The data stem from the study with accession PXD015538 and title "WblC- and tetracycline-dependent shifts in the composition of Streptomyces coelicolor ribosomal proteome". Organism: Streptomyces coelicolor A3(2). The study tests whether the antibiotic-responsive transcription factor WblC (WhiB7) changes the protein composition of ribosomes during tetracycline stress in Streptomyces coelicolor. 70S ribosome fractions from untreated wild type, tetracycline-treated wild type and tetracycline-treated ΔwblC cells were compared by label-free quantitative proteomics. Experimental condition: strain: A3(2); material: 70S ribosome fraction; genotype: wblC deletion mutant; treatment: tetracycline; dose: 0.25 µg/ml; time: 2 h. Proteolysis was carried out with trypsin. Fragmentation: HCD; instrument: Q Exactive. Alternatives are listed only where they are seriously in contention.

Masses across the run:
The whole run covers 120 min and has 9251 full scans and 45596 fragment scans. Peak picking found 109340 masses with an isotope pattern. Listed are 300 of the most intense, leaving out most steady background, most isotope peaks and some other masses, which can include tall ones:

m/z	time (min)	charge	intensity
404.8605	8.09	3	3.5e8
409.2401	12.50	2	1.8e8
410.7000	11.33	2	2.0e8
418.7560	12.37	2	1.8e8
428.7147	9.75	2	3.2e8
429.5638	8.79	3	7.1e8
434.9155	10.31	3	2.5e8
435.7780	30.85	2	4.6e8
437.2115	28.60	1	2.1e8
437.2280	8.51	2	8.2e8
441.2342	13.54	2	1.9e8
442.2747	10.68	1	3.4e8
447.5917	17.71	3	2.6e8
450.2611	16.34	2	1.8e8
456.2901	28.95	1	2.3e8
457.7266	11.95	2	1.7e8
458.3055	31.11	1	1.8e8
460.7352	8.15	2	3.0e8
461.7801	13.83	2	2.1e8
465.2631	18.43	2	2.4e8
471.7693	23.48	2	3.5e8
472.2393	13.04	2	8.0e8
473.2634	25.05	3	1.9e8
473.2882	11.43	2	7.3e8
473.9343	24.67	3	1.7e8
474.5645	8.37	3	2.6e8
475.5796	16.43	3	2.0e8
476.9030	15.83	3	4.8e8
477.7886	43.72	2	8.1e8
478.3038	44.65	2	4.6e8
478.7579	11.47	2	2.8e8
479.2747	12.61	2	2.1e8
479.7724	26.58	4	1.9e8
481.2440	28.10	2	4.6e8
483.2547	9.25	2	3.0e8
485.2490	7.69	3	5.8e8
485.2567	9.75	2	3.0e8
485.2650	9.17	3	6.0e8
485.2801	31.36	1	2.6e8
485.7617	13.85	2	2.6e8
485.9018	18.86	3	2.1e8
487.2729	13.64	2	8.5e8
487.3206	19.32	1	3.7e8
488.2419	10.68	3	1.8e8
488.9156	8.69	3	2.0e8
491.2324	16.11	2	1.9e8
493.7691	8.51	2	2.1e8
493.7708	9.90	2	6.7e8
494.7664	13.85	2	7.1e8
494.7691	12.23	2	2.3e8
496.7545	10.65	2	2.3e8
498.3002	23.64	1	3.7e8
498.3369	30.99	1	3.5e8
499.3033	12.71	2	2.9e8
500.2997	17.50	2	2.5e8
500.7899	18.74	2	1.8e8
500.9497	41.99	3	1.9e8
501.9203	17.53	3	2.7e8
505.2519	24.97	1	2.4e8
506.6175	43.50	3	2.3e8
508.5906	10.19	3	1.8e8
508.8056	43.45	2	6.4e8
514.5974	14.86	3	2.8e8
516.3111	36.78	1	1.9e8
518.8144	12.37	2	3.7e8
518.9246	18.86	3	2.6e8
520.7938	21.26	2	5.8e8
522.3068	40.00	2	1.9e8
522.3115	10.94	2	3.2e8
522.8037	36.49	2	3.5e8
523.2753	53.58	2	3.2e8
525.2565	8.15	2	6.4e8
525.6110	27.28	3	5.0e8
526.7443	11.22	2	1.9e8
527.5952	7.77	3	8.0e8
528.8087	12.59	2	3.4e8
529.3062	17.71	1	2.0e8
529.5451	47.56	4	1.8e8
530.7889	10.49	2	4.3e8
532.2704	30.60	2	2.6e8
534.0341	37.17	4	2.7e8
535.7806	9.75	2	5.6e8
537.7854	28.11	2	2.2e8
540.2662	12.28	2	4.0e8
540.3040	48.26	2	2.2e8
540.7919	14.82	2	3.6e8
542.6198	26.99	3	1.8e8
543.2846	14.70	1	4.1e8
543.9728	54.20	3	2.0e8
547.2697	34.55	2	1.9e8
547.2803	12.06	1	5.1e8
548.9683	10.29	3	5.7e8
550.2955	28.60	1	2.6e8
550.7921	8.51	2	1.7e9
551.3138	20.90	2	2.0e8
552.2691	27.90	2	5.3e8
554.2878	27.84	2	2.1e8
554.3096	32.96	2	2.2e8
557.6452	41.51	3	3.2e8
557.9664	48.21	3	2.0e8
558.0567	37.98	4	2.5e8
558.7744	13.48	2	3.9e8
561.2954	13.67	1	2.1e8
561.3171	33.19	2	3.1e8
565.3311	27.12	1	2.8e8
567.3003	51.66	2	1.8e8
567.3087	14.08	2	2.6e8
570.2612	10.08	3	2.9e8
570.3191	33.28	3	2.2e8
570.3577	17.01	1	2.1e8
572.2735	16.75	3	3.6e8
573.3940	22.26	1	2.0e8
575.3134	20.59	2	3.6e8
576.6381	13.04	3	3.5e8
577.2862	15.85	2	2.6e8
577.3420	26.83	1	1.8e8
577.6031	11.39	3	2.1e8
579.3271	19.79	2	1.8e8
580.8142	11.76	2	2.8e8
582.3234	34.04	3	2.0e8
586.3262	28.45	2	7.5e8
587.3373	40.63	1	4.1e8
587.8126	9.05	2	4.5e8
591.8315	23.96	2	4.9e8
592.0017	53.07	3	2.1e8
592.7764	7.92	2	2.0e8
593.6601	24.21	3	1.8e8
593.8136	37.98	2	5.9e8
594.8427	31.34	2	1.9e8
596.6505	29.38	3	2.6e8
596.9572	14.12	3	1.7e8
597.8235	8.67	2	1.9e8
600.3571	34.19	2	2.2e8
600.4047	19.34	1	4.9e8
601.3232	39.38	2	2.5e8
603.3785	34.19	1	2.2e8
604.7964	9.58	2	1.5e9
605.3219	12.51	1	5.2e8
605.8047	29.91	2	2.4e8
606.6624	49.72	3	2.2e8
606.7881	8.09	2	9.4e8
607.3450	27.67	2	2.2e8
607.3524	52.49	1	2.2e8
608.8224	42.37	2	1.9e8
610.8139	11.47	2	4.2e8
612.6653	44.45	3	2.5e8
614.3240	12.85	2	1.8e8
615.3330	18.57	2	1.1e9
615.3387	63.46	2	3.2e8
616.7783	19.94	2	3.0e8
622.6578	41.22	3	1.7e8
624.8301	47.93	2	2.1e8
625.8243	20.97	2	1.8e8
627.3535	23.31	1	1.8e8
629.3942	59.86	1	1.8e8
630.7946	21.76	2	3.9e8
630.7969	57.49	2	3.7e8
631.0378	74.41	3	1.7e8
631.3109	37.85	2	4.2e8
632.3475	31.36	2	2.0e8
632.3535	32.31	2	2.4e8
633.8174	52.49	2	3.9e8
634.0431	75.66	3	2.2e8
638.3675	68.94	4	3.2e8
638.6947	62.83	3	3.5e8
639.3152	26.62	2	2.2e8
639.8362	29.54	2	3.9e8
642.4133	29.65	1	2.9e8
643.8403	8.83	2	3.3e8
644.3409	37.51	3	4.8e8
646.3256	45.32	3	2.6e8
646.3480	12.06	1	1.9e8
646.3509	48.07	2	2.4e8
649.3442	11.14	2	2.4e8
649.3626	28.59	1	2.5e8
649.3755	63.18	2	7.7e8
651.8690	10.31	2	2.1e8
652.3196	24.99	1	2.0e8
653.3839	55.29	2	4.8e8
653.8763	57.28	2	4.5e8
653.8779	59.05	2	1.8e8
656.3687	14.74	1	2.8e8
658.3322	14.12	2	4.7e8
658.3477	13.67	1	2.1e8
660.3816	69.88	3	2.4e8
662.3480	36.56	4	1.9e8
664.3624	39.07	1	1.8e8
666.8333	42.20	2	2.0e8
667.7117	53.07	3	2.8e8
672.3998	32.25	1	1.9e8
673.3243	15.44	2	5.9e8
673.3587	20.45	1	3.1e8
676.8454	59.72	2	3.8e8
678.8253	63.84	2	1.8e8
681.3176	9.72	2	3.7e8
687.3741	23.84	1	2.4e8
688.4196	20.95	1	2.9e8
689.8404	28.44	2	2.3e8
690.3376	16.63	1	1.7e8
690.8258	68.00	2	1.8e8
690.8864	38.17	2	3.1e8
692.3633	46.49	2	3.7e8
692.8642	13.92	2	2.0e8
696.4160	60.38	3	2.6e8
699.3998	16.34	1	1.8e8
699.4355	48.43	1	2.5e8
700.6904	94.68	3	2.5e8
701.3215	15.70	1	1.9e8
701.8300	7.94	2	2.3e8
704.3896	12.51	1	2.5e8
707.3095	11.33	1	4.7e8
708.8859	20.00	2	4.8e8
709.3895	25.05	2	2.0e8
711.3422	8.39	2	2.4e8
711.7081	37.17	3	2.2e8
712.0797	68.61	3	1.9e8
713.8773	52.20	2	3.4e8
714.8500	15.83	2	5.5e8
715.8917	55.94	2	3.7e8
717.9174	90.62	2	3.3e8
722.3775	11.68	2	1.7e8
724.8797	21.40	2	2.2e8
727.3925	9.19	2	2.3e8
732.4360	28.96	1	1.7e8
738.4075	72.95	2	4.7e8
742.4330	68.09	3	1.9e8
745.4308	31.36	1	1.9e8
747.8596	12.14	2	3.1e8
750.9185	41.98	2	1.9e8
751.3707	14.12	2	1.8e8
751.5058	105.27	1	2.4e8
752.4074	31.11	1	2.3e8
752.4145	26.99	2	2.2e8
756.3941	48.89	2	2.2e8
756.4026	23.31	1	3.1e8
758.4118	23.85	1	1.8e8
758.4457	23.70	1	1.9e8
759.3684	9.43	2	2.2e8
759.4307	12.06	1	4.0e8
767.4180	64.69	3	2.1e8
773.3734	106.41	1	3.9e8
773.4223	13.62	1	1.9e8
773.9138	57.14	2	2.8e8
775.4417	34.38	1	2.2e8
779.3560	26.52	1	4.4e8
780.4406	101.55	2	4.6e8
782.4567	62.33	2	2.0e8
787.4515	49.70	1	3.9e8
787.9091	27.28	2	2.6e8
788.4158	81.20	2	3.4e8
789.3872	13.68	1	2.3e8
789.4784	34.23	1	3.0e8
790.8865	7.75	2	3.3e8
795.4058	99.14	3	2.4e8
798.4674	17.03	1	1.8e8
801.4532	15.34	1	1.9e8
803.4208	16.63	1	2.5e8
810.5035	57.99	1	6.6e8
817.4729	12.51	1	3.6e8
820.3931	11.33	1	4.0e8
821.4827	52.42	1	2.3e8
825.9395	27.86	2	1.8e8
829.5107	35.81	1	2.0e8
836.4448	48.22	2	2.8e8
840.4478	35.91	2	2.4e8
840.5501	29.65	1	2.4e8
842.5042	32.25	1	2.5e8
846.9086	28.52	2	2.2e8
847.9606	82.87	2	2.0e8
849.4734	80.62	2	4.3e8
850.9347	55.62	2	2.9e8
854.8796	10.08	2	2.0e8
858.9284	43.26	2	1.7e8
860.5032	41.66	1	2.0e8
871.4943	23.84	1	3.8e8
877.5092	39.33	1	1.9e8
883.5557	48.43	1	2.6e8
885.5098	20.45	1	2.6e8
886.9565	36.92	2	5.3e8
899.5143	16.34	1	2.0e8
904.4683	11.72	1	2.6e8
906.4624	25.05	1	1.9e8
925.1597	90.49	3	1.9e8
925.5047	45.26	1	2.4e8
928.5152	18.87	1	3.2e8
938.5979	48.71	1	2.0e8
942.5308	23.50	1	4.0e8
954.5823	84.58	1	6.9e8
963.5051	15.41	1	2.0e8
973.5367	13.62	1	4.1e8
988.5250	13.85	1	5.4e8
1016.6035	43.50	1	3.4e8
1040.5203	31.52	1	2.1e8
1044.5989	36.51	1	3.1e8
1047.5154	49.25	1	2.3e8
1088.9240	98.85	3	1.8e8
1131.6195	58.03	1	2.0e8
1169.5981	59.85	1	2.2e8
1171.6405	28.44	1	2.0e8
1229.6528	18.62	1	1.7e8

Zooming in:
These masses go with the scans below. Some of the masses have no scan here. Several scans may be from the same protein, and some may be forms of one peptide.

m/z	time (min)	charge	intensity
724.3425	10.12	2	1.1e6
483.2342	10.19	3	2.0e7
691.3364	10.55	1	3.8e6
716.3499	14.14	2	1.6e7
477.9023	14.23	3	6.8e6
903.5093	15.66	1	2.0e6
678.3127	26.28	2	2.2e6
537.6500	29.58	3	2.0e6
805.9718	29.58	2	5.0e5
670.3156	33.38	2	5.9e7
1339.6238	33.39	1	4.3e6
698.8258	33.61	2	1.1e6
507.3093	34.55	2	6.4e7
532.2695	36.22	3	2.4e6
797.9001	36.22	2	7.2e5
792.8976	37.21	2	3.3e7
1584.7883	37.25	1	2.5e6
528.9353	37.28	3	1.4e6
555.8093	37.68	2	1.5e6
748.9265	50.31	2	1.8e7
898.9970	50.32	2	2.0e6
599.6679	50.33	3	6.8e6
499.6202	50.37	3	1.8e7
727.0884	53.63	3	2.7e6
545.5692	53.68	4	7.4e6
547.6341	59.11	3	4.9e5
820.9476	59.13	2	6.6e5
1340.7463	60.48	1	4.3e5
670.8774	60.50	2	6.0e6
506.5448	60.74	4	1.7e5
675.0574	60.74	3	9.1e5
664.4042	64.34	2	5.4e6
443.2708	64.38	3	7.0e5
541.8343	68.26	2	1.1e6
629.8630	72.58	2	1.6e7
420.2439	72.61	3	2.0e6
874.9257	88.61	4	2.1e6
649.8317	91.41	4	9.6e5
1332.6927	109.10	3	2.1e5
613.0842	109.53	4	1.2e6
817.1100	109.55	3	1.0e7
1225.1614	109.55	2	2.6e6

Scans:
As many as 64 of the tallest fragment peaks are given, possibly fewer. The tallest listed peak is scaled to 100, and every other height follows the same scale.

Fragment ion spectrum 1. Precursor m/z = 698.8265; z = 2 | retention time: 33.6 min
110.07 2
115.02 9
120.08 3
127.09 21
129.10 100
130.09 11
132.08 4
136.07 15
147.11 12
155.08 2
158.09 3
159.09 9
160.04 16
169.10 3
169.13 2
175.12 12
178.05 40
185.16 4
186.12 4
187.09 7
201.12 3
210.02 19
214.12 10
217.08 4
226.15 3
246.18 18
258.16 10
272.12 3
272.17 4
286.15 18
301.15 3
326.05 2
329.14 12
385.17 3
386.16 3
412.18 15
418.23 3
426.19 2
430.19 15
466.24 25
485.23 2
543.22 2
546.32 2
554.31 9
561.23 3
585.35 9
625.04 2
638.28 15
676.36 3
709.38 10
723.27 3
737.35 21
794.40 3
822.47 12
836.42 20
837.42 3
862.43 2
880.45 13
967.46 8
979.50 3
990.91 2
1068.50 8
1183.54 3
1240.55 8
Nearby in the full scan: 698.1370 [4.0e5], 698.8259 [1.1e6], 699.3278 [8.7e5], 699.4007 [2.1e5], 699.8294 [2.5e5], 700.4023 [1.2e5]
Peptide candidates:
* (cam)-VGDTMVVGDAYGR (fairly high)
Protein: Translation initiation factor IF-2 (infB, Q8CJQ8)
Annotation:
129.10,a1
136.07,imm(Y)
158.09,y1-NH3
175.12,y1
186.12,a2
214.12,b2
217.08,internal DT
272.12,internal VGD
301.15,a3
329.14,b3
412.18,b4-H2O
430.19,b4
466.24,y4
543.22,b5-H2O
561.23,b5
638.28,y6
737.35,y7
836.42,y8
967.46,y9
1068.50,y10
1183.54,y11
1240.55,y12

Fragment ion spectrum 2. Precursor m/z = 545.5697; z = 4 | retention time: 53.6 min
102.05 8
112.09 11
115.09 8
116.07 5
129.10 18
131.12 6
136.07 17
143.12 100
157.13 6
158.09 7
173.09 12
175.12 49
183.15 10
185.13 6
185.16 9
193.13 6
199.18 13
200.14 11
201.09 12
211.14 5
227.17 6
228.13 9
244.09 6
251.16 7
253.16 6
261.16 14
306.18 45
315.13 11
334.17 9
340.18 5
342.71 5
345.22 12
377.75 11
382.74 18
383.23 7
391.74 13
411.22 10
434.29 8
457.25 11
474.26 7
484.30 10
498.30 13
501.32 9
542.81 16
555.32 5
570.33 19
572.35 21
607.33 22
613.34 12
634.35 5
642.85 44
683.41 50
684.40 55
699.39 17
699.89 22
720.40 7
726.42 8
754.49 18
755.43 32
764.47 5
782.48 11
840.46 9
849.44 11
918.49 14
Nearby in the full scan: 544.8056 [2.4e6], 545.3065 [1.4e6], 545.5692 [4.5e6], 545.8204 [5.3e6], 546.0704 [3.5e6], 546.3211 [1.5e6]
Peptide candidates:
* LLRDGKVIAENLNIEGLRR (high)
Protein: Translation initiation factor IF-2 (infB, Q8CJQ8)
Annotation:
102.05,imm(E)
112.09,imm(R-NH3)
158.09,y1-NH3
175.12,y1
199.18,a2
227.17,b2
251.16,y4^2
315.13,internal AEN
382.74,b7-H2O^2
383.23,b7-NH3^2
391.74,b7^2
457.25,internal RDGK
484.30,y4-NH3
498.30,b4
501.32,y4
542.81,y9^2
555.32,b5
607.33,y10^2
613.34,y5-NH3
642.85,y11^2
683.41,b6
699.39,y12^2
699.89,y12^2 iso1
726.42,y6-NH3
754.49,a7
764.47,b7-H2O
782.48,b7
840.46,y7-NH3

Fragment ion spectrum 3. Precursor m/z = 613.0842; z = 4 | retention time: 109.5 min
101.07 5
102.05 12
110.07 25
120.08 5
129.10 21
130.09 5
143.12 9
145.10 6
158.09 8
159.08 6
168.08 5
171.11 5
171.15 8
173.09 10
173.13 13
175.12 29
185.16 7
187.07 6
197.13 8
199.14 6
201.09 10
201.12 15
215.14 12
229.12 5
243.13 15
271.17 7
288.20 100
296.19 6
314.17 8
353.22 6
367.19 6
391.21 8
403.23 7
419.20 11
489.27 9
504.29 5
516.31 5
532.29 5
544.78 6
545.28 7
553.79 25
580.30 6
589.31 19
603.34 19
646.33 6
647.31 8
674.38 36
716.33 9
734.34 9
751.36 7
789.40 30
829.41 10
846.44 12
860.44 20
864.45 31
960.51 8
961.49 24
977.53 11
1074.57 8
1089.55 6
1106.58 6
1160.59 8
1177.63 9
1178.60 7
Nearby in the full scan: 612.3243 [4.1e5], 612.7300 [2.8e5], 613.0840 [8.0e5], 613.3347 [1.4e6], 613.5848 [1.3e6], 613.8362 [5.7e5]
Peptide candidates:
* QGLHIDSLLEAVVLTADASLDLR (high)
Protein: Translation initiation factor IF-2 (infB, Q8CJQ8)
Annotation:
101.07,a1
102.05,imm(E)
110.07,imm(H)
143.12,internal GL-CO
145.10,internal TA-CO
158.09,a2
159.08,internal AS
168.08,b2-H2O
171.11,internal GL
171.15,internal VV-CO
173.09,internal TA
173.13,internal SL-CO
175.12,y1
187.07,internal AD
197.13,internal LT-H2O
199.14,internal VV
201.09,internal EA
201.12,internal SL
215.14,internal LT
229.12,internal ID
243.13,internal LE
271.17,a3
288.20,y2
314.17,internal LEA
403.23,y3
419.20,b4-NH3
489.27,b9^2
516.31,y4
532.29,b5-NH3
544.78,b10-H2O^2
545.28,b10-H2O^2 iso1
553.79,b10^2
580.30,b11-H2O^2
589.31,b11^2
603.34,y5
646.33,b6-H2O
647.31,b6-NH3
674.38,y6
734.34,b7-NH3
751.36,b7
789.40,y7
846.44,b8-H2O
860.44,y8
864.45,b8
960.51,b9-NH3
961.49,y9
977.53,b9
1074.57,y10
1089.55,b10-NH3
1106.58,b10
1160.59,b11-NH3

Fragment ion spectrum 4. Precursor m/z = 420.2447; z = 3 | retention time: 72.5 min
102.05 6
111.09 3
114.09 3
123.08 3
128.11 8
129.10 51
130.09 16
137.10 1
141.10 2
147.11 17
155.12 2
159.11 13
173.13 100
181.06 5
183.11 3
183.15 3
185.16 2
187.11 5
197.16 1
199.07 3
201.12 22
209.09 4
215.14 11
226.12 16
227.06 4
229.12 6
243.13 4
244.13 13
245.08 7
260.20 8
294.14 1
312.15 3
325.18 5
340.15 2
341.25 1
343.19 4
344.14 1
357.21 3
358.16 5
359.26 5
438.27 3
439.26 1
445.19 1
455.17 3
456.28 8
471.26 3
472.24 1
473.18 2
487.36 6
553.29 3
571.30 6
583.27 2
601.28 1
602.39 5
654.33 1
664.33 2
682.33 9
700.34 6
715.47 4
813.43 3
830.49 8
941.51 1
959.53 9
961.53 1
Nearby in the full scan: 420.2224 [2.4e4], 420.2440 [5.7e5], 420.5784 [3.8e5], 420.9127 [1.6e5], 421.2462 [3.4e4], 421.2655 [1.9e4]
Peptide candidates:
* VSLEDLDKVLK (high)
Protein: Translation initiation factor IF-2 (infB, Q8CJQ8)
Annotation:
102.05,imm(E)
129.10,y1-H2O
130.09,y1-NH3
147.11,y1
159.11,a2
187.11,b2
260.20,y2
340.15,internal LED-H2O
341.25,y3-H2O
343.19,internal DKV
344.14,internal DLD
357.21,internal LDK
358.16,internal LED
359.26,y3
445.19,internal SLED
456.28,internal LDKV
471.26,y8-H2O^2
472.24,internal DLDK
473.18,internal EDLD
487.36,y4
602.39,y5
715.47,y6
830.49,y7
941.51,y8-H2O
959.53,y8

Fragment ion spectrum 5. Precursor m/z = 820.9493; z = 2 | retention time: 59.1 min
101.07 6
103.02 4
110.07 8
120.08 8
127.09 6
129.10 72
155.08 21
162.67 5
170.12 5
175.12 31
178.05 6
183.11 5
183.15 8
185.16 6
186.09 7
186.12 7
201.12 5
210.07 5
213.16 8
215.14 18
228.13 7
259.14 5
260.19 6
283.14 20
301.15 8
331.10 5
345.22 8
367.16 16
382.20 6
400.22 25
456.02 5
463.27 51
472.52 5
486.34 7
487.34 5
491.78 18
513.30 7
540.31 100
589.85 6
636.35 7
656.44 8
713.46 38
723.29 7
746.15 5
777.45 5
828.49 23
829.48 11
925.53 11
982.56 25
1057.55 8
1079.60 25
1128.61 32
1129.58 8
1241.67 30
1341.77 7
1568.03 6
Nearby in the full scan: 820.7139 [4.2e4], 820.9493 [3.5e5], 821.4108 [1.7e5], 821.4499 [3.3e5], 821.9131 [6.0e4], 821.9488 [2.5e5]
Peptide candidates:
* DGKVIAENLNIEGLR (fairly high)
Protein: Translation initiation factor IF-2 (infB, Q8CJQ8)
Annotation:
175.12,y1
283.14,b3-H2O
301.15,b3
345.22,y3
382.20,b4-H2O
400.22,b4
513.30,b5
1057.55,y9
1241.67,y11

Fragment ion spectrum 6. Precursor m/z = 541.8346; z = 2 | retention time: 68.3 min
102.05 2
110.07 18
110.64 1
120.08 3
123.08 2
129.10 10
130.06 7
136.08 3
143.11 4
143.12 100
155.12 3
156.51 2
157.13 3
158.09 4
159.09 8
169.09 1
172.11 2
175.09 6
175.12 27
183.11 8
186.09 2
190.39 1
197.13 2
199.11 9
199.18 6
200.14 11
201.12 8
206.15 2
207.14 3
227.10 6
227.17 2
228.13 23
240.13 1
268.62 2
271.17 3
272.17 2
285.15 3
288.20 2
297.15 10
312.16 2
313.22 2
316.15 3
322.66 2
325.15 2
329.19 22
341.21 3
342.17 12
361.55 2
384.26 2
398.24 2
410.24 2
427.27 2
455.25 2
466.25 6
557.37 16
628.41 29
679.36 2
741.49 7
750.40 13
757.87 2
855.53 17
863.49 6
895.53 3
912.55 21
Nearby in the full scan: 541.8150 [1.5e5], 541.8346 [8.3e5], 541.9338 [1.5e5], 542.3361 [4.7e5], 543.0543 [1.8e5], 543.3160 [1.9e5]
Peptide candidates:
* (cam)-LGNIAGVLIR (fairly high)
Protein: Translation initiation factor IF-2 (infB, Q8CJQ8)
Annotation:
143.12,a1
158.09,y1-NH3
175.12,y1
199.18,internal LI-CO
200.14,a2
227.17,internal LI
228.13,b2
271.17,y2-NH3
285.15,internal GNI
288.20,y2
325.15,b3-NH3
341.21,internal IAGV
342.17,b3
384.26,y3-NH3
427.27,a4
455.25,b4
557.37,y5
628.41,y6
741.49,y7
855.53,y8
895.53,y9-NH3
912.55,y9

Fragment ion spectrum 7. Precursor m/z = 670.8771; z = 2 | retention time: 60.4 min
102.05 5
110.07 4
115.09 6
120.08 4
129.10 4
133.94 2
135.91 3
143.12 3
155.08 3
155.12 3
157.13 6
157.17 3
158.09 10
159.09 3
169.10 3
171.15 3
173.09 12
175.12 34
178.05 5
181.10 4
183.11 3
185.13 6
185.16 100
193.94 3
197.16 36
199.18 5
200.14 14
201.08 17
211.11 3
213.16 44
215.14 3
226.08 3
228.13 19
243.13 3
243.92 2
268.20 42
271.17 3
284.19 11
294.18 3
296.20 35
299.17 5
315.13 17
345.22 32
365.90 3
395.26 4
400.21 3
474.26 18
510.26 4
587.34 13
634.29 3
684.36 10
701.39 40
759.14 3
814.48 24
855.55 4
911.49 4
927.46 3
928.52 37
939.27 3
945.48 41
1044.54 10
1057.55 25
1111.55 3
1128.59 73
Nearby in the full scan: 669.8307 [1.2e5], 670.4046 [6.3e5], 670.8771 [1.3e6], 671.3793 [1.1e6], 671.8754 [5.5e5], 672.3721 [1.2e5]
Relative to scan 5, the neutral mass is about 300.14 Da lighter. Shared peaks include scan 5's y1, y3 and y9. Shifted by that mass: that scan's b5 to 213.16 (b2 here).
Peptide candidates:
* VIAENLNIEGLR (high)
Protein: Translation initiation factor IF-2 (infB, Q8CJQ8)
Annotation:
102.05,imm(E)
157.13,internal IA-CO
158.09,y1-NH3
173.09,internal AE-CO
175.12,y1
185.13,internal IA
185.16,a2
200.14,internal NL-CO
201.08,internal AE
213.16,b2
215.14,internal IE-CO
228.13,internal NL
243.13,internal IE
271.17,y2-NH3
284.19,b3
315.13,internal AEN
345.22,y3
474.26,y4
510.26,b5-NH3
587.34,y5
684.36,y6-NH3
701.39,y6
814.48,y7
911.49,y8-NH3
928.52,y8
1057.55,y9
1128.59,y10

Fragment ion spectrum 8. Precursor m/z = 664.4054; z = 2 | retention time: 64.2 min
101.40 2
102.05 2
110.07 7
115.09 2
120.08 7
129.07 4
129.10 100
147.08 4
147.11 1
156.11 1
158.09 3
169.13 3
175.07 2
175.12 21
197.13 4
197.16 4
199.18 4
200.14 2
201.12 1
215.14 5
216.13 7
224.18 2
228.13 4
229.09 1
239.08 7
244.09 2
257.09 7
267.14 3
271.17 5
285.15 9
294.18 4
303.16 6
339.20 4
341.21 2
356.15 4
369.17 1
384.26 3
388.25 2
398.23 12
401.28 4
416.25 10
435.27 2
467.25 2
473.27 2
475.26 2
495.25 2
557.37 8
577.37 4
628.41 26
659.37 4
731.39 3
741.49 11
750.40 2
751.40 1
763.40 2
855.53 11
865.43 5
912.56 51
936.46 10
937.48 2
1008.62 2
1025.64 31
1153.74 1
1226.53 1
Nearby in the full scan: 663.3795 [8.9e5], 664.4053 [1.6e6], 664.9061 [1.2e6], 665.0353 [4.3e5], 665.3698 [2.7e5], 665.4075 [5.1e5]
Relative to scan 6, the neutral mass is about 245.14 Da heavier. The peaks in common include scan 6's y1, y5, y6, y7, y8 and y9. Shifted by that mass: that scan's b2 to 473.27 (b5 here).
Peptide candidates:
* SSKLGNIAGVLIR (high)
Protein: Translation initiation factor IF-2 (infB, Q8CJQ8)
Annotation:
129.07,internal AG
147.08,a2
158.09,y1-NH3
175.07,b2
175.12,y1
200.14,internal NI-CO
216.13,internal SK
228.13,internal NI
271.17,y2-NH3
285.15,b3-H2O
303.16,b3
341.21,internal IAGV
384.26,y3-NH3
388.25,a4
398.23,b4-H2O
401.28,y3
416.25,b4
473.27,b5
557.37,y5
577.37,y11^2
628.41,y6
741.49,y7
855.53,y8
912.56,y9
1008.62,y10-NH3
1025.64,y10
1153.74,y11

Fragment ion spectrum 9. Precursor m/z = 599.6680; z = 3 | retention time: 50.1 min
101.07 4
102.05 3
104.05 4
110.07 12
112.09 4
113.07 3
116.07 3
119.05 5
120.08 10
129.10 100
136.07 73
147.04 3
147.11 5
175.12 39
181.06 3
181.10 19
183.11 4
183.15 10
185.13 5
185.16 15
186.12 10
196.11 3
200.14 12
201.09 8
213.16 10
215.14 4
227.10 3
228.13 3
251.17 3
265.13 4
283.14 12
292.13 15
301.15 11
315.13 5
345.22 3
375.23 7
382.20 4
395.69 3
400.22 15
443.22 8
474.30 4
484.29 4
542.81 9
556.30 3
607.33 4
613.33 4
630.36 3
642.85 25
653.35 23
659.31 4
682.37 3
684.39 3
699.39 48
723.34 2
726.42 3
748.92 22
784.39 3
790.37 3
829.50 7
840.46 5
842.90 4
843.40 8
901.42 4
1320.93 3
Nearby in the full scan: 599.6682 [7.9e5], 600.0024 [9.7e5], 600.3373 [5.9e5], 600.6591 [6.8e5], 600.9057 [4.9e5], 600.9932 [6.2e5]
Against scan 5, the neutral mass is about 156.10 Da heavier. Recurring here: scan 5's b3, b4 and y1.
Peptide candidates:
* DGKVIAENLNIEGLRR (high)
Protein: Translation initiation factor IF-2 (infB, Q8CJQ8)
Annotation:
102.05,imm(E)
112.09,imm(R-NH3)
175.12,y1
251.17,y4^2
283.14,b3-H2O
301.15,b3
315.13,internal AEN
382.20,b4-H2O
400.22,b4
484.29,y4-NH3
542.81,y9^2
607.33,y10^2
630.36,y5
642.85,y11^2
699.39,y12^2
726.42,y6-NH3
748.92,y13^2
840.46,y7-NH3

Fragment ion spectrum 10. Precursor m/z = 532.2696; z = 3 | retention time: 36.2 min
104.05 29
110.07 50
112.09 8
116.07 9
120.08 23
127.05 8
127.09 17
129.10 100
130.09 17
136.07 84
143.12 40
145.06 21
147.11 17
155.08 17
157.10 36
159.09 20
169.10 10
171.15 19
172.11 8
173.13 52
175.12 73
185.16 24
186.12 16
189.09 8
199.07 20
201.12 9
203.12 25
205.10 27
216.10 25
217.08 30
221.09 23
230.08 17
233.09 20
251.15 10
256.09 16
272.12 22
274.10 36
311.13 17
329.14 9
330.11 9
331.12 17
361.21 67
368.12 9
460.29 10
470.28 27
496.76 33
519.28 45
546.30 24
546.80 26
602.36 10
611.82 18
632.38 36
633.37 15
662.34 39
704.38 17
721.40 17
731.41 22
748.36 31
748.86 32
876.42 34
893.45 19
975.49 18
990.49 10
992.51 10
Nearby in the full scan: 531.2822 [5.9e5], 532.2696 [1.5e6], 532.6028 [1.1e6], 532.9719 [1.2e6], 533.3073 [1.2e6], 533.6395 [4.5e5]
Peptide candidates:
* VGDTMVVGDAYGRVR (high)
Protein: Translation initiation factor IF-2 (infB, Q8CJQ8)
Annotation:
104.05,imm(M)
112.09,imm(R-NH3)
129.10,a2
136.07,imm(Y)
157.10,b2
175.12,y1
189.09,internal DT-CO
199.07,internal DT-H2O
205.10,internal TM-CO
217.08,internal DT
221.09,internal YG
233.09,internal TM
256.09,internal GDT-H2O
272.12,b3
274.10,internal GDT
361.21,y6^2
470.28,y4-NH3
496.76,y9^2
546.30,y10^2
546.80,y10^2 iso1
611.82,y11^2
662.34,y12^2
704.38,y6-NH3
721.40,y6
748.36,y14^2
748.86,y14^2 iso1
876.42,y8-NH3
893.45,y8
975.49,y9-NH3
992.51,y9

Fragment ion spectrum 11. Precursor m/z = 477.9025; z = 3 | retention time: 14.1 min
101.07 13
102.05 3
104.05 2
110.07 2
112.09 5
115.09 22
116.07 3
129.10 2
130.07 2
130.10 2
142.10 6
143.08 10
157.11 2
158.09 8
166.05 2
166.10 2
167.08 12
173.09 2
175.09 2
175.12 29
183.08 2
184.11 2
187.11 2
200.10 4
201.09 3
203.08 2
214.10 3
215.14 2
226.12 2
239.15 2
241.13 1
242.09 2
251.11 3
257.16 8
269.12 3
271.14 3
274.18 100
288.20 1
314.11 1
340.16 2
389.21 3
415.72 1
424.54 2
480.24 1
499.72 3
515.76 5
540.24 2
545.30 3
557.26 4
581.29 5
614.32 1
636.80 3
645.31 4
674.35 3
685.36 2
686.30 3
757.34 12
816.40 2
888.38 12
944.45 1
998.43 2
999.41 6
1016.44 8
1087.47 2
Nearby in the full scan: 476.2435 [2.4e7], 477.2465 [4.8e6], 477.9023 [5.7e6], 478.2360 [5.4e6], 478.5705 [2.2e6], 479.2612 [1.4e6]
Peptide candidates:
* AAQMAEREGVDVR (high)
Protein: Translation initiation factor IF-2 (infB, Q8CJQ8)
Annotation:
101.07,imm(Q)
102.05,imm(E)
104.05,imm(M)
112.09,imm(R-NH3)
115.09,a2
143.08,b2
157.11,y1-H2O
158.09,y1-NH3
173.09,internal AE-CO
175.12,y1
183.08,internal AE-H2O
200.10,internal AQ
201.09,internal AE
203.08,internal MA
257.16,y2-NH3
271.14,b3
274.18,y2
389.21,y3
415.72,y7^2
480.24,y8^2
515.76,y9^2
545.30,y5
581.29,y10^2
636.80,y11-NH3^2
645.31,y11^2
674.35,y6

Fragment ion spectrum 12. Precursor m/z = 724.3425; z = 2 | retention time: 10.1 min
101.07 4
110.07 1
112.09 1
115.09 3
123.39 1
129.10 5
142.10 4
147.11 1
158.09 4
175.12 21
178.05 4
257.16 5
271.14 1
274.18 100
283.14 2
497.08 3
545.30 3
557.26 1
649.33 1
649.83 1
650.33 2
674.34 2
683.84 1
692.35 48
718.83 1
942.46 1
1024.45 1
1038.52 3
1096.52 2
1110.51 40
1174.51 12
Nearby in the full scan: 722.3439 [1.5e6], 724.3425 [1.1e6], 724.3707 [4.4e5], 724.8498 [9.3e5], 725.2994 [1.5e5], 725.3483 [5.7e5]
Compared with scan 11, the neutral mass is about 15.98 Da heavier. The peaks in common include that scan's b3, y1, y2, y5 and y6.
Peptide candidates:
* AAQM(ox)AEREGVDVR (fairly high)
Protein: Translation initiation factor IF-2 (infB, Q8CJQ8)
Annotation:
101.07,imm(Q)
112.09,imm(R-NH3)
115.09,a2
158.09,y1-NH3
175.12,y1
257.16,y2-NH3
271.14,b3
274.18,y2
545.30,y5
674.34,y6
692.35,prec-CH4SO^2
942.46,y8-NH3
1110.51,b11-CH4SO
1174.51,b11

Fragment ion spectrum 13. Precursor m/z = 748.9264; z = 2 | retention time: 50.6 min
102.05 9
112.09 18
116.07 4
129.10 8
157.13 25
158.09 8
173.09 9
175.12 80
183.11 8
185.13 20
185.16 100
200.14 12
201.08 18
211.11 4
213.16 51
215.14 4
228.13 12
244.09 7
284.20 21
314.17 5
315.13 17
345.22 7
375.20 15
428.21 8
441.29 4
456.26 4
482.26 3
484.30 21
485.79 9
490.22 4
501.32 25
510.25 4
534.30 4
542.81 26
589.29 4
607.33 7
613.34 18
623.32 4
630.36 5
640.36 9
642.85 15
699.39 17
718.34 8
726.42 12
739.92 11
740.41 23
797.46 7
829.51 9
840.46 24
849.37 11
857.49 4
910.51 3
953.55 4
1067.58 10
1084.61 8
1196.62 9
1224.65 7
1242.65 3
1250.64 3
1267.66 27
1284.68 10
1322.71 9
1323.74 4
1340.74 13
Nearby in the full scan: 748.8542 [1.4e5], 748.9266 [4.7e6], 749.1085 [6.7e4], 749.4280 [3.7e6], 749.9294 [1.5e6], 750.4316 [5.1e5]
Against scan 7, this peptide measures about 156.10 Da heavier. Shared peaks include scan 7's b2, b3 and y1. Shifted by that mass: scan 7's y3 to 501.32 (y4 here), y4 to 630.36 (y5 here), y6 to 857.49 (y7 here), y8 to 1084.61 (y9 here), y10 to 1284.68 (y11 here).
Peptide candidates:
* VIAENLNIEGLRR (high)
Protein: Translation initiation factor IF-2 (infB, Q8CJQ8)
Annotation:
102.05,imm(E)
112.09,imm(R-NH3)
157.13,internal IA-CO
158.09,y1-NH3
173.09,internal AE-CO
175.12,y1
185.13,internal IA
185.16,a2
200.14,internal NL-CO
201.08,internal AE
213.16,b2
228.13,internal NL
244.09,internal EN
284.20,b3
314.17,internal IAE
315.13,internal AEN
428.21,internal IAEN
456.26,internal EGLR
484.30,y4-NH3
485.79,y8^2
501.32,y4
510.25,b5-NH3
534.30,y9-NH3^2
542.81,y9^2
607.33,y10^2
613.34,y5-NH3
623.32,b6-NH3
630.36,y5
640.36,b6
642.85,y11^2
699.39,y12^2
726.42,y6-NH3
739.92,prec-H2O^2
740.41,prec-NH3^2
840.46,y7-NH3
857.49,y7
953.55,y8-NH3
1067.58,y9-NH3
1084.61,y9
1196.62,y10-NH3
1267.66,y11-NH3
1284.68,y11
1322.71,b12

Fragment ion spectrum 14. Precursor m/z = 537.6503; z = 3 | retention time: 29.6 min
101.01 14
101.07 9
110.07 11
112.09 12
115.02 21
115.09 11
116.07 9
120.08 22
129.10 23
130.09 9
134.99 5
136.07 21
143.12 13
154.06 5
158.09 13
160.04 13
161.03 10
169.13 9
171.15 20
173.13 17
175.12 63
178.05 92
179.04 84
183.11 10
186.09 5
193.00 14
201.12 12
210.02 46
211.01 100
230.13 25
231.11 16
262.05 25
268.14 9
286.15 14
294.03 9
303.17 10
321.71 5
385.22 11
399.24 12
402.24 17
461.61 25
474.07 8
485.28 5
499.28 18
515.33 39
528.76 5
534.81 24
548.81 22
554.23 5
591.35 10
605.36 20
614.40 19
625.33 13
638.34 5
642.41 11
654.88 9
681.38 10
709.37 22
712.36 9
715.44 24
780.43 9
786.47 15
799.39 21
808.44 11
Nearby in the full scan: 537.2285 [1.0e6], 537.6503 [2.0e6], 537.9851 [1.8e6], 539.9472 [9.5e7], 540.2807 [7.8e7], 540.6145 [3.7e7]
Peptide candidates:
* LDRGRGAVATVLVQR (high)
Protein: Translation initiation factor IF-2 (infB, Q8CJQ8)
Annotation:
101.07,imm(Q)
112.09,imm(R-NH3)
158.09,y1-NH3
175.12,y1
201.12,a2
286.15,y2-NH3
303.17,y2
385.22,b3
402.24,y3
461.61,y13^3
499.28,b10^2
515.33,y4
548.81,b11^2
605.36,b12^2
614.40,y5
638.34,b6-NH3
654.88,b13^2
709.37,b7-NH3
715.44,y6
786.47,y7
808.44,b8-NH3

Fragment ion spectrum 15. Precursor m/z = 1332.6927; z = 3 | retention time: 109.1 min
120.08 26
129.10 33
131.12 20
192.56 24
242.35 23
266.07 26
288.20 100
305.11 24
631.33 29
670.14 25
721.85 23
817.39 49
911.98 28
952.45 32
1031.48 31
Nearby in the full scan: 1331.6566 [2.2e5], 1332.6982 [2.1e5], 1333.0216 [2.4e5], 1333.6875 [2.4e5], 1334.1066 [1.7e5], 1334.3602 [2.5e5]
Peptide candidates:
* AGEVQQLNLIIKGDASGSVEALESSLLQLDVGEEVDIR with an M+1 precursor (low)
Protein: Translation initiation factor IF-2 (infB, Q8CJQ8), if the peptide is right
Annotation:
288.20,y2
631.33,y5
817.39,y7
1031.48,y9

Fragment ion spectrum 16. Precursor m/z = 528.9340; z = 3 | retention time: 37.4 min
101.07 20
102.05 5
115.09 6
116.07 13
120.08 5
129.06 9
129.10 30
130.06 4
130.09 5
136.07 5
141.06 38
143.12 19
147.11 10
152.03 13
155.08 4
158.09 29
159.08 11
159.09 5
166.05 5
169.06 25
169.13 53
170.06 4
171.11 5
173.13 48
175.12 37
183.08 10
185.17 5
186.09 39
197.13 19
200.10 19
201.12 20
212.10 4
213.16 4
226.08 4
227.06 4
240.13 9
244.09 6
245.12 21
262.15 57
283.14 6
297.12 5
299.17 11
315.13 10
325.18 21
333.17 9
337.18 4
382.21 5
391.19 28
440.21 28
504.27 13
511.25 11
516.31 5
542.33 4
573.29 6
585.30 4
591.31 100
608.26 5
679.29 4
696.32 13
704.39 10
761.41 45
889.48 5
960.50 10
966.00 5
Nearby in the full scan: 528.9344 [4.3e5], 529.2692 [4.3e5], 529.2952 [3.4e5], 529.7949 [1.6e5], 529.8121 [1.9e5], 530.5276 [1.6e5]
Peptide candidates:
* ANPVQDAQGISIESR (high)
Protein: Translation initiation factor IF-2 (infB, Q8CJQ8)
Annotation:
101.07,imm(Q)
102.05,imm(E)
143.12,internal GI-CO
158.09,a2
169.06,b2-NH3
169.13,internal PV-CO
171.11,internal GI
173.13,internal IS-CO
175.12,y1
186.09,b2
197.13,internal PV
200.10,internal AQ
201.12,internal IS
212.10,internal NP
244.09,internal QD
245.12,y2-NH3
262.15,y2
283.14,b3
299.17,internal QGI
315.13,internal QDA
325.18,internal PVQ
382.21,b4
391.19,y3
440.21,internal PVQD
504.27,y4
511.25,internal PVQDA
573.29,y5-H2O
591.31,y5
608.26,b6-NH3
696.32,b7
704.39,y6
761.41,y7
960.50,y9

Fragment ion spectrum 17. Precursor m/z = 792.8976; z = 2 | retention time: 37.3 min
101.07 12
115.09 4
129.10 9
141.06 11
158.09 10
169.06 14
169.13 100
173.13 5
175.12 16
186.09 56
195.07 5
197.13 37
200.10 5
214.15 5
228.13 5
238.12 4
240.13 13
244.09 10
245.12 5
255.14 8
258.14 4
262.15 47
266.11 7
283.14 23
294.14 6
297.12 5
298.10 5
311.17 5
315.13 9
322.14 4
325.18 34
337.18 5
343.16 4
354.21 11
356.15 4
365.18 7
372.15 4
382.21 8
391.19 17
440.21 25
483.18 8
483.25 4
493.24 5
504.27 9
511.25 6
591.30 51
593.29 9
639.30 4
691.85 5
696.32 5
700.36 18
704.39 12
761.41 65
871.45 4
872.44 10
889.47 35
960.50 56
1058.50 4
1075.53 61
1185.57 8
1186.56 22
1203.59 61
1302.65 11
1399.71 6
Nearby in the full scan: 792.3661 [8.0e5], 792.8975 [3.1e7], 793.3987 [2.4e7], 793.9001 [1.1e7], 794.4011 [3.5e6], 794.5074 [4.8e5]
Same neutral mass as scan 16, in a different charge state and at about the same time. Recurring here: scan 16's y1, y2, y3, y4, y5, y6, y7 and y9.
Peptide candidates:
* ANPVQDAQGISIESR (high)
Protein: Translation initiation factor IF-2 (infB, Q8CJQ8)
Annotation:
101.07,imm(Q)
158.09,a2
169.06,b2-NH3
169.13,internal PV-CO
175.12,y1
186.09,b2
197.13,internal PV
200.10,internal AQ
228.13,internal VQ
240.13,internal GIS-H2O
244.09,internal QD
245.12,y2-NH3
255.14,a3
258.14,internal GIS
262.15,y2
266.11,b3-NH3
283.14,b3
311.17,internal NPV
315.13,internal QDA
325.18,internal PVQ
343.16,internal VQD
354.21,a4
365.18,b4-NH3
372.15,internal DAQG
382.21,b4
391.19,y3
440.21,internal PVQD
493.24,b5-NH3
504.27,y4
511.25,internal PVQDA
591.30,y5
593.29,y11-H2O^2
639.30,internal PVQDAQ
691.85,y13-NH3^2
696.32,b7
700.36,y13^2
704.39,y6
761.41,y7
871.45,y8-H2O
872.44,y8-NH3
889.47,y8
960.50,y9
1058.50,y10-NH3
1075.53,y10
1185.57,y11-H2O
1186.56,y11-NH3
1203.59,y11
1302.65,y12
1399.71,y13

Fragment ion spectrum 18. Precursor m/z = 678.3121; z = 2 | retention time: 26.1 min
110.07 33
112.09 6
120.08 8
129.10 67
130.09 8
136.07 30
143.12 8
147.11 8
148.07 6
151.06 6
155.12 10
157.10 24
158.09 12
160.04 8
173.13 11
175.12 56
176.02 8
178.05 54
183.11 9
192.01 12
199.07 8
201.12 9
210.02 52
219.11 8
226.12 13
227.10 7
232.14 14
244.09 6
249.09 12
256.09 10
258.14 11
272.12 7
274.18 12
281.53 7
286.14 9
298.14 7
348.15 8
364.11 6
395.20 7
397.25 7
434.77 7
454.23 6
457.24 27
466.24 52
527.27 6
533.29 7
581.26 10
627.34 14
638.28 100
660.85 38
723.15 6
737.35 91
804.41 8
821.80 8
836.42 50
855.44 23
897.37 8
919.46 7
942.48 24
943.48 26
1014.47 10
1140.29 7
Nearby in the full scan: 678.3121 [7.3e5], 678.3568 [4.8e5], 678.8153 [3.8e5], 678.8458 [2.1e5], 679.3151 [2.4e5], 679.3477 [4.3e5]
Relative to scan 1, the neutral mass is about 41.03 Da lighter. Shared peaks include that scan's y1, y4, y6, y7 and y8.
Peptide candidates:
* VGDTM(ox)VVGDAYGR (high)
Protein: Translation initiation factor IF-2 (infB, Q8CJQ8)
Annotation:
112.09,imm(R-NH3)
129.10,a2
136.07,imm(Y)
157.10,b2
158.09,y1-NH3
175.12,y1
232.14,y2
244.09,internal GDA
249.09,internal TM(ox)
272.12,b3
348.15,internal TM(ox)V
395.20,y3
466.24,y4
581.26,y5
638.28,y6
737.35,y7
836.42,y8

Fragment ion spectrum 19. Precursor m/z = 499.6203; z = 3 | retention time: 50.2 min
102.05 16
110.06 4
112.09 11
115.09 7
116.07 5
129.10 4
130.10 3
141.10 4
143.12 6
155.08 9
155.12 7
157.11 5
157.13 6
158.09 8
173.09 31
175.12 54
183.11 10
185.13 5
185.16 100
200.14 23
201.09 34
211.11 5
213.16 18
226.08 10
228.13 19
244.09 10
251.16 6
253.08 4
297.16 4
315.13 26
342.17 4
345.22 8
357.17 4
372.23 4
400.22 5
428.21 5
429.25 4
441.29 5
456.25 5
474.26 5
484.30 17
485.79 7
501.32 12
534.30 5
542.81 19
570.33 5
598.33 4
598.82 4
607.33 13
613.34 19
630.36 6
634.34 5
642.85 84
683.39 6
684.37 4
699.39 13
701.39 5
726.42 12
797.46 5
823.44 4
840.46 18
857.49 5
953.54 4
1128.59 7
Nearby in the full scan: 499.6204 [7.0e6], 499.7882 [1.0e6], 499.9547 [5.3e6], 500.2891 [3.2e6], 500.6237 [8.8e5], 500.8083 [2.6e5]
The same neutral mass as scan 13, in a different charge state and at about the same time. Recurring here: that scan's y4, y5, y7, y8^2, y9^2, y10^2, y11^2 and y12^2.
Peptide candidates:
* VIAENLNIEGLRR (high)
Protein: Translation initiation factor IF-2 (infB, Q8CJQ8)
Annotation:
102.05,imm(E)
112.09,imm(R-NH3)
157.11,y1-H2O
157.13,internal IA-CO
158.09,y1-NH3
173.09,internal AE-CO
175.12,y1
185.13,internal IA
185.16,a2
200.14,internal NL-CO
201.09,internal AE
213.16,b2
226.08,internal EN-H2O
228.13,internal NL
244.09,internal EN
251.16,y4^2
315.13,internal AEN
342.17,internal NLN
357.17,internal ENL
372.23,y6^2
428.21,internal IAEN
456.25,internal EGLR
484.30,y4-NH3
485.79,y8^2
501.32,y4
534.30,y9-NH3^2
542.81,y9^2
598.33,y10-H2O^2
598.82,y10-NH3^2
607.33,y10^2
613.34,y5-NH3
630.36,y5
634.34,y11-NH3^2
642.85,y11^2
699.39,y12^2
726.42,y6-NH3
840.46,y7-NH3
857.49,y7
953.54,y8-NH3

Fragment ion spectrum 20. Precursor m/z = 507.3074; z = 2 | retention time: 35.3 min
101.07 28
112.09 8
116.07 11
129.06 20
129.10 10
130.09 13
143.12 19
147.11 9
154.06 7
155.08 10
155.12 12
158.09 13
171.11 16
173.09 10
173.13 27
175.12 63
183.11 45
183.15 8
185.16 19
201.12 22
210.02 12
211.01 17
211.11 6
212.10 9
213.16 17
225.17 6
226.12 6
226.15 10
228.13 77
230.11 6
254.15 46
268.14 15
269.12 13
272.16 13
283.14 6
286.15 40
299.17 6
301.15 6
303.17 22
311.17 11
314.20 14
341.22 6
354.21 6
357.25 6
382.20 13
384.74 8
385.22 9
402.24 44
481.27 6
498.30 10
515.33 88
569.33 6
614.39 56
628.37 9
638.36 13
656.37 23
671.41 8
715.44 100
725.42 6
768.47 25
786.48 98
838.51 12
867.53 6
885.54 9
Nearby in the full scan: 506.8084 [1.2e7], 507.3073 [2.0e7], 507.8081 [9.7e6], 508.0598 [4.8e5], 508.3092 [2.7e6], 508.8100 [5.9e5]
Against scan 14, this peptide measures about 597.33 Da lighter. Shared peaks include that scan's y1, y2, y3, y4, y5, y6 and y7.
Peptide candidates:
* GAVATVLVQR (high)
Protein: Translation initiation factor IF-2 (infB, Q8CJQ8)
Annotation:
101.07,a2
112.09,imm(R-NH3)
129.06,b2
143.12,internal AV-CO
155.08,internal AT-H2O
158.09,y1-NH3
171.11,internal AV
173.09,internal AT
173.13,internal TV-CO
175.12,y1
183.11,internal TV-H2O
185.16,internal VL-CO
201.12,internal TV
213.16,internal VL
228.13,b3
254.15,internal VAT-H2O
272.16,internal VAT
286.15,y2-NH3
299.17,b4
303.17,y2
314.20,internal TVL
341.22,internal LVQ
382.20,b5-H2O
384.74,y7-H2O^2
385.22,y3-NH3
402.24,y3
481.27,b6-H2O
498.30,prec-H2O^2
515.33,y4
614.39,y5
715.44,y6
768.47,y7-H2O
786.48,y7
867.53,y8-H2O
885.54,y8

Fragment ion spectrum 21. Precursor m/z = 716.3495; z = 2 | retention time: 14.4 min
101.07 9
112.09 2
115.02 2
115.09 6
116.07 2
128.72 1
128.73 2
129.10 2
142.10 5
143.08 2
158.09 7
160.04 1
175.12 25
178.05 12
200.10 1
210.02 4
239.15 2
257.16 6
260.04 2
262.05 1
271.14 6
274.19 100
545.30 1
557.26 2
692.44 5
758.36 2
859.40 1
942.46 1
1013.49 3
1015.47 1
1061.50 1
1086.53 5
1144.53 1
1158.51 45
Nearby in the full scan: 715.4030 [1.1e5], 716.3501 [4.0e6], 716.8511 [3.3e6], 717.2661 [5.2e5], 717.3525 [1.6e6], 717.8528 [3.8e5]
The same neutral mass as scan 11, in a different charge state and at about the same time. The peaks in common include scan 11's b2, b3, y1, y2 and y5.
Peptide candidates:
* AAQMAEREGVDVR (high)
Protein: Translation initiation factor IF-2 (infB, Q8CJQ8)
Annotation:
101.07,imm(Q)
112.09,imm(R-NH3)
115.09,a2
143.08,b2
158.09,y1-NH3
175.12,y1
200.10,internal AQ
257.16,y2-NH3
271.14,b3
274.19,y2
545.30,y5
942.46,y8-NH3
1013.49,y9-NH3
1144.53,y10-NH3
1158.51,b11

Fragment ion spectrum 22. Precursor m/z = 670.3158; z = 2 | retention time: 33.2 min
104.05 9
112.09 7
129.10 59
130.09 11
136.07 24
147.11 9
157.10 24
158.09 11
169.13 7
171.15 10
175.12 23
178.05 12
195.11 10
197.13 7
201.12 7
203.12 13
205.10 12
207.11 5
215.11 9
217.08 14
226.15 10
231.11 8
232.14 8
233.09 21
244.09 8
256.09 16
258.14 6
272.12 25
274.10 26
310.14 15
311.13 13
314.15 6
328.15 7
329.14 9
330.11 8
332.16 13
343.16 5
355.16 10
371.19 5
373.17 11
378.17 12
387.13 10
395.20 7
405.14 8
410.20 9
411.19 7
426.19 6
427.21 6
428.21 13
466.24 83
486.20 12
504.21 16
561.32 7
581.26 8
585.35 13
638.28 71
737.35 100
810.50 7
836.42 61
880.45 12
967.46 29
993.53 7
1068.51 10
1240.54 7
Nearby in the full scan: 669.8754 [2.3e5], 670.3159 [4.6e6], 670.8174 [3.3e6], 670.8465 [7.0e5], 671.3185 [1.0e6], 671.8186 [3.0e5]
Against scan 1, the neutral mass is about 57.02 Da lighter. Recurring here: that scan's y1, y4, y6, y7, y8, y9, y10 and y12. Moved by the same mass: that scan's b2 to 157.10, b3 to 272.12, b4 to 373.17, b5 to 504.21.
Peptide candidates:
* VGDTMVVGDAYGR (high)
Protein: Translation initiation factor IF-2 (infB, Q8CJQ8)
Annotation:
104.05,imm(M)
112.09,imm(R-NH3)
129.10,a2
136.07,imm(Y)
157.10,b2
158.09,y1-NH3
175.12,y1
203.12,internal MV-CO
205.10,internal TM-CO
215.11,y2-NH3
217.08,internal DT
231.11,internal MV
232.14,y2
233.09,internal TM
244.09,internal GDA
256.09,internal GDT-H2O
272.12,b3
274.10,internal GDT
311.13,y6-NH3^2
314.15,internal TMV-H2O
332.16,internal TMV
343.16,internal VGDA
355.16,b4-H2O
371.19,internal VVGD
373.17,b4
378.17,y3-NH3
395.20,y3
405.14,internal GDTM
410.20,y8-NH3^2
466.24,y4
486.20,b5-H2O
504.21,b5
581.26,y5
638.28,y6
737.35,y7
836.42,y8
967.46,y9
1068.51,y10
1240.54,y12

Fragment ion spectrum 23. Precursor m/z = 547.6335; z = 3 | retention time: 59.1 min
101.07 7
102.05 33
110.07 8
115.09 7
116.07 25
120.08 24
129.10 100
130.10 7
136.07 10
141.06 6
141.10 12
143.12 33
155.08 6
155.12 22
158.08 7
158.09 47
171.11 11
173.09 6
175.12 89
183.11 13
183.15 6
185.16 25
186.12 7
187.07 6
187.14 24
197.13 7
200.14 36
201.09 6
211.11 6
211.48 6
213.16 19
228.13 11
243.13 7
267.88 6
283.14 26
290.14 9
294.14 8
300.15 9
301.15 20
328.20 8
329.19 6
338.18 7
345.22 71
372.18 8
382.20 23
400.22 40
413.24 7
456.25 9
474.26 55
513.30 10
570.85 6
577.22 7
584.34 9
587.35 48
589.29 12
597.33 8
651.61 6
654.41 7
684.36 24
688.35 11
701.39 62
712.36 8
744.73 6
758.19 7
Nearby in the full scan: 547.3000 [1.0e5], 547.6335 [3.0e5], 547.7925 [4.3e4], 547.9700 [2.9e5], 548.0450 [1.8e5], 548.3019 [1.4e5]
Same neutral mass as scan 5, at another charge and at about the same time. Shared peaks include scan 5's b3, b4, b5, y1 and y3.
Peptide candidates:
* DGKVIAENLNIEGLR (high)
Protein: Translation initiation factor IF-2 (infB, Q8CJQ8)
Annotation:
102.05,imm(E)
143.12,internal GL-CO
158.09,y1-NH3
171.11,internal GL
173.09,internal AE-CO
175.12,y1
185.16,internal VI-CO
186.12,internal GK
187.07,internal EG
200.14,internal NL-CO
201.09,internal AE
213.16,internal VI
228.13,internal NL
243.13,internal IE
283.14,b3-H2O
300.15,internal IEG
301.15,b3
328.20,y3-NH3
345.22,y3
382.20,b4-H2O
400.22,b4
413.24,internal VIAE
456.25,y4-H2O
474.26,y4
513.30,b5
584.34,b6
587.35,y5
684.36,y6-NH3
701.39,y6

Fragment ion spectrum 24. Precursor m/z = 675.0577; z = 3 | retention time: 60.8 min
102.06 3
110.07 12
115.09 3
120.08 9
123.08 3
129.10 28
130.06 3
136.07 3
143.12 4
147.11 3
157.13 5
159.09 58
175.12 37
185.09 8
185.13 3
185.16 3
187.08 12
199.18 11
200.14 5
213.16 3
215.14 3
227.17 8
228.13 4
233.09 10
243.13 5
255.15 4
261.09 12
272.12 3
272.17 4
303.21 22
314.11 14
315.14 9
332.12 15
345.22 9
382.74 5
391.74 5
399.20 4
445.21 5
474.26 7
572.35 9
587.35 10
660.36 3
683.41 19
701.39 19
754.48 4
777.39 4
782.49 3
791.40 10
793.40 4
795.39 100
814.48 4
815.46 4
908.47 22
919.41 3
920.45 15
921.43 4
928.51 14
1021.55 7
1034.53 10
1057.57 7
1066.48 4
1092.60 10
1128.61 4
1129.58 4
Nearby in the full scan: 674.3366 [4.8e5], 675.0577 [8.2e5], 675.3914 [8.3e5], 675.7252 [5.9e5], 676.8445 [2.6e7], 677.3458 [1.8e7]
Relative to scan 2, the neutral mass is about 156.10 Da lighter. The peaks in common include scan 2's b2, b6, b7, b7^2 and y1. Moved by the same mass: scan 2's y4 to 345.22 (y3 here).
Peptide candidates:
* LLRDGKVIAENLNIEGLR (high)
Protein: Translation initiation factor IF-2 (infB, Q8CJQ8)
Annotation:
102.06,imm(E)
175.12,y1
199.18,a2
227.17,b2
345.22,y3
382.74,b7-H2O^2
391.74,b7^2
474.26,y4
587.35,y5
683.41,b6
701.39,y6
754.48,a7
782.49,b7
814.48,y7
928.51,y8
1057.57,y9
1128.61,y10

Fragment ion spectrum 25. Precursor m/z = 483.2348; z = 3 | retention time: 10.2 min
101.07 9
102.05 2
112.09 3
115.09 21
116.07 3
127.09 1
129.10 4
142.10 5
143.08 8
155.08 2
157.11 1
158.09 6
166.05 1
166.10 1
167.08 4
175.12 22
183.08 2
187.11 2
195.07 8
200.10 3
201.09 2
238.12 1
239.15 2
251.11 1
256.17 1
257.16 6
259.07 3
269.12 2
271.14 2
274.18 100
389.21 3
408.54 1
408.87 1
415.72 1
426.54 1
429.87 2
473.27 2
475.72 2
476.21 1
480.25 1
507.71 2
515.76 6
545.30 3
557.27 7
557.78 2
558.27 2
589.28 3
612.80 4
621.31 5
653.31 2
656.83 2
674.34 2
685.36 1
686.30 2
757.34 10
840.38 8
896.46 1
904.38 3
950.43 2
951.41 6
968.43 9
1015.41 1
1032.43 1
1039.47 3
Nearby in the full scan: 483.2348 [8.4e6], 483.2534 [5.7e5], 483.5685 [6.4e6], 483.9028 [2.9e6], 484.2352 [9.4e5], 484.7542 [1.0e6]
Same neutral mass as scan 12, at another charge and at about the same time. The peaks in common include that scan's b3, y1, y2, y5 and y6.
Peptide candidates:
* AAQM(ox)AEREGVDVR (high)
Protein: Translation initiation factor IF-2 (infB, Q8CJQ8)
Annotation:
101.07,imm(Q)
102.05,imm(E)
112.09,imm(R-NH3)
115.09,a2
143.08,b2
157.11,y1-H2O
158.09,y1-NH3
175.12,y1
183.08,internal AE-H2O
200.10,internal AQ
201.09,internal AE
256.17,y2-H2O
257.16,y2-NH3
271.14,b3
274.18,y2
389.21,y3
415.72,y7^2
480.25,y8^2
515.76,y9^2
545.30,y5
589.28,y10^2
621.31,y11-CH4SO^2
653.31,y11^2
674.34,y6

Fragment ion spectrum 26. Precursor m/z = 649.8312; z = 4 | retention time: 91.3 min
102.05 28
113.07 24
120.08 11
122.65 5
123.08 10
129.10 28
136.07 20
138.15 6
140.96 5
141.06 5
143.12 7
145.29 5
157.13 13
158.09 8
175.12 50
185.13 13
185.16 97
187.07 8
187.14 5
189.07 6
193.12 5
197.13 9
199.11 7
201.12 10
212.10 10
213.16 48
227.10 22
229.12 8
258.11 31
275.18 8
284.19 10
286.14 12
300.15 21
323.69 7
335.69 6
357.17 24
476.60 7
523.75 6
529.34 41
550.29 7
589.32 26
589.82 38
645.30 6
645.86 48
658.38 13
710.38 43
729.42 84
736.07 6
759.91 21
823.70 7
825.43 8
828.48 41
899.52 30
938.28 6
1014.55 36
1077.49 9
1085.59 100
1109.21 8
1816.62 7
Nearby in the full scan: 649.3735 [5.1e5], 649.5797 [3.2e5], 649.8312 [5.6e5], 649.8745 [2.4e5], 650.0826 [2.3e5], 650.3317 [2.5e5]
Peptide candidates:
* GMLKPEYEEVELGTAEIREVFR with an M+1 precursor (fairly high)
Protein: Translation initiation factor IF-2 (infB, Q8CJQ8)
Annotation:
102.05,imm(E)
120.08,imm(F)
136.07,imm(Y)
158.09,y1-NH3
175.12,y1
189.07,b2
300.15,internal ELG
550.29,y4
589.32,y10^2
589.82,y10^2 iso1
645.86,y11^2
710.38,y12^2
759.91,y13^2
1077.49,b9

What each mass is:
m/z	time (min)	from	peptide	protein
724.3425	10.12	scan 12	AAQM(ox)AEREGVDVR	infB
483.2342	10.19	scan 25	AAQM(ox)AEREGVDVR	infB
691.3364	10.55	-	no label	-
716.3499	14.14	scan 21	AAQMAEREGVDVR	infB
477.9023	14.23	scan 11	AAQMAEREGVDVR	infB
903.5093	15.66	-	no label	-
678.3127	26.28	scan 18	VGDTM(ox)VVGDAYGR	infB
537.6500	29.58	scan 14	LDRGRGAVATVLVQR	infB
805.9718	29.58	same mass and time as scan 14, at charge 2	LDRGRGAVATVLVQR	infB
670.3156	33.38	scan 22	VGDTMVVGDAYGR	infB
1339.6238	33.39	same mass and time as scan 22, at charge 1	VGDTMVVGDAYGR	infB
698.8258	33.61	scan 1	(cam)-VGDTMVVGDAYGR	infB
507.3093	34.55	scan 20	GAVATVLVQR	infB
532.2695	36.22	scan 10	VGDTMVVGDAYGRVR	infB
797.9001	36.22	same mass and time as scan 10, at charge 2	VGDTMVVGDAYGRVR	infB
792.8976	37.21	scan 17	ANPVQDAQGISIESR	infB
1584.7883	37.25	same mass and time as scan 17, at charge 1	ANPVQDAQGISIESR	infB
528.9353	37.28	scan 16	ANPVQDAQGISIESR	infB
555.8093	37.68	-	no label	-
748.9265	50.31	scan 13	VIAENLNIEGLRR	infB
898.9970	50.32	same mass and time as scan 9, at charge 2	DGKVIAENLNIEGLRR	infB
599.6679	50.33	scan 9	DGKVIAENLNIEGLRR	infB
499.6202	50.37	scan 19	VIAENLNIEGLRR	infB
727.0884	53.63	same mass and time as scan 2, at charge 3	LLRDGKVIAENLNIEGLRR	infB
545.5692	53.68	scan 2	LLRDGKVIAENLNIEGLRR	infB
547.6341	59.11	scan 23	DGKVIAENLNIEGLR	infB
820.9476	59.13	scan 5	DGKVIAENLNIEGLR	infB
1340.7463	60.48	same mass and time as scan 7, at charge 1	VIAENLNIEGLR	infB
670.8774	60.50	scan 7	VIAENLNIEGLR	infB
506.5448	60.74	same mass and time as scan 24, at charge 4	LLRDGKVIAENLNIEGLR	infB
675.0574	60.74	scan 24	LLRDGKVIAENLNIEGLR	infB
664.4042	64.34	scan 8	SSKLGNIAGVLIR	infB
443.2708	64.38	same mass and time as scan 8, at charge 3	SSKLGNIAGVLIR	infB
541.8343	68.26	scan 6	(cam)-LGNIAGVLIR	infB
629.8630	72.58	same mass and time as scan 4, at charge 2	VSLEDLDKVLK	infB
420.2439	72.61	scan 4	VSLEDLDKVLK	infB
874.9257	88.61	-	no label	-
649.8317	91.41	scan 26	GMLKPEYEEVELGTAEIREVFR with an M+1 precursor	infB
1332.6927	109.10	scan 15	AGEVQQLNLIIKGDASGSVEALESSLLQLDVGEEVDIR with an M+1 precursor (uncertain)	infB, if the peptide is right
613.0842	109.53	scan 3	QGLHIDSLLEAVVLTADASLDLR	infB
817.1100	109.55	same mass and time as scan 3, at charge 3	QGLHIDSLLEAVVLTADASLDLR	infB
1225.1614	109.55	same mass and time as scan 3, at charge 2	QGLHIDSLLEAVVLTADASLDLR	infB

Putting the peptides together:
- Scans 1, 2, 3, 4, 5, 6, 7, 8, 9, 10, 11, 12, 13, 14, 16, 17, 18, 19, 20, 21, 22, 23, 24, 25 and 26: 17 peptides of Translation initiation factor IF-2 (infB, Q8CJQ8). These scans cover residues 678-730, 735-749, 815-825, 898-910, 928-962 and 974-992 of its 1033 residues. Scan 15 may belong here too.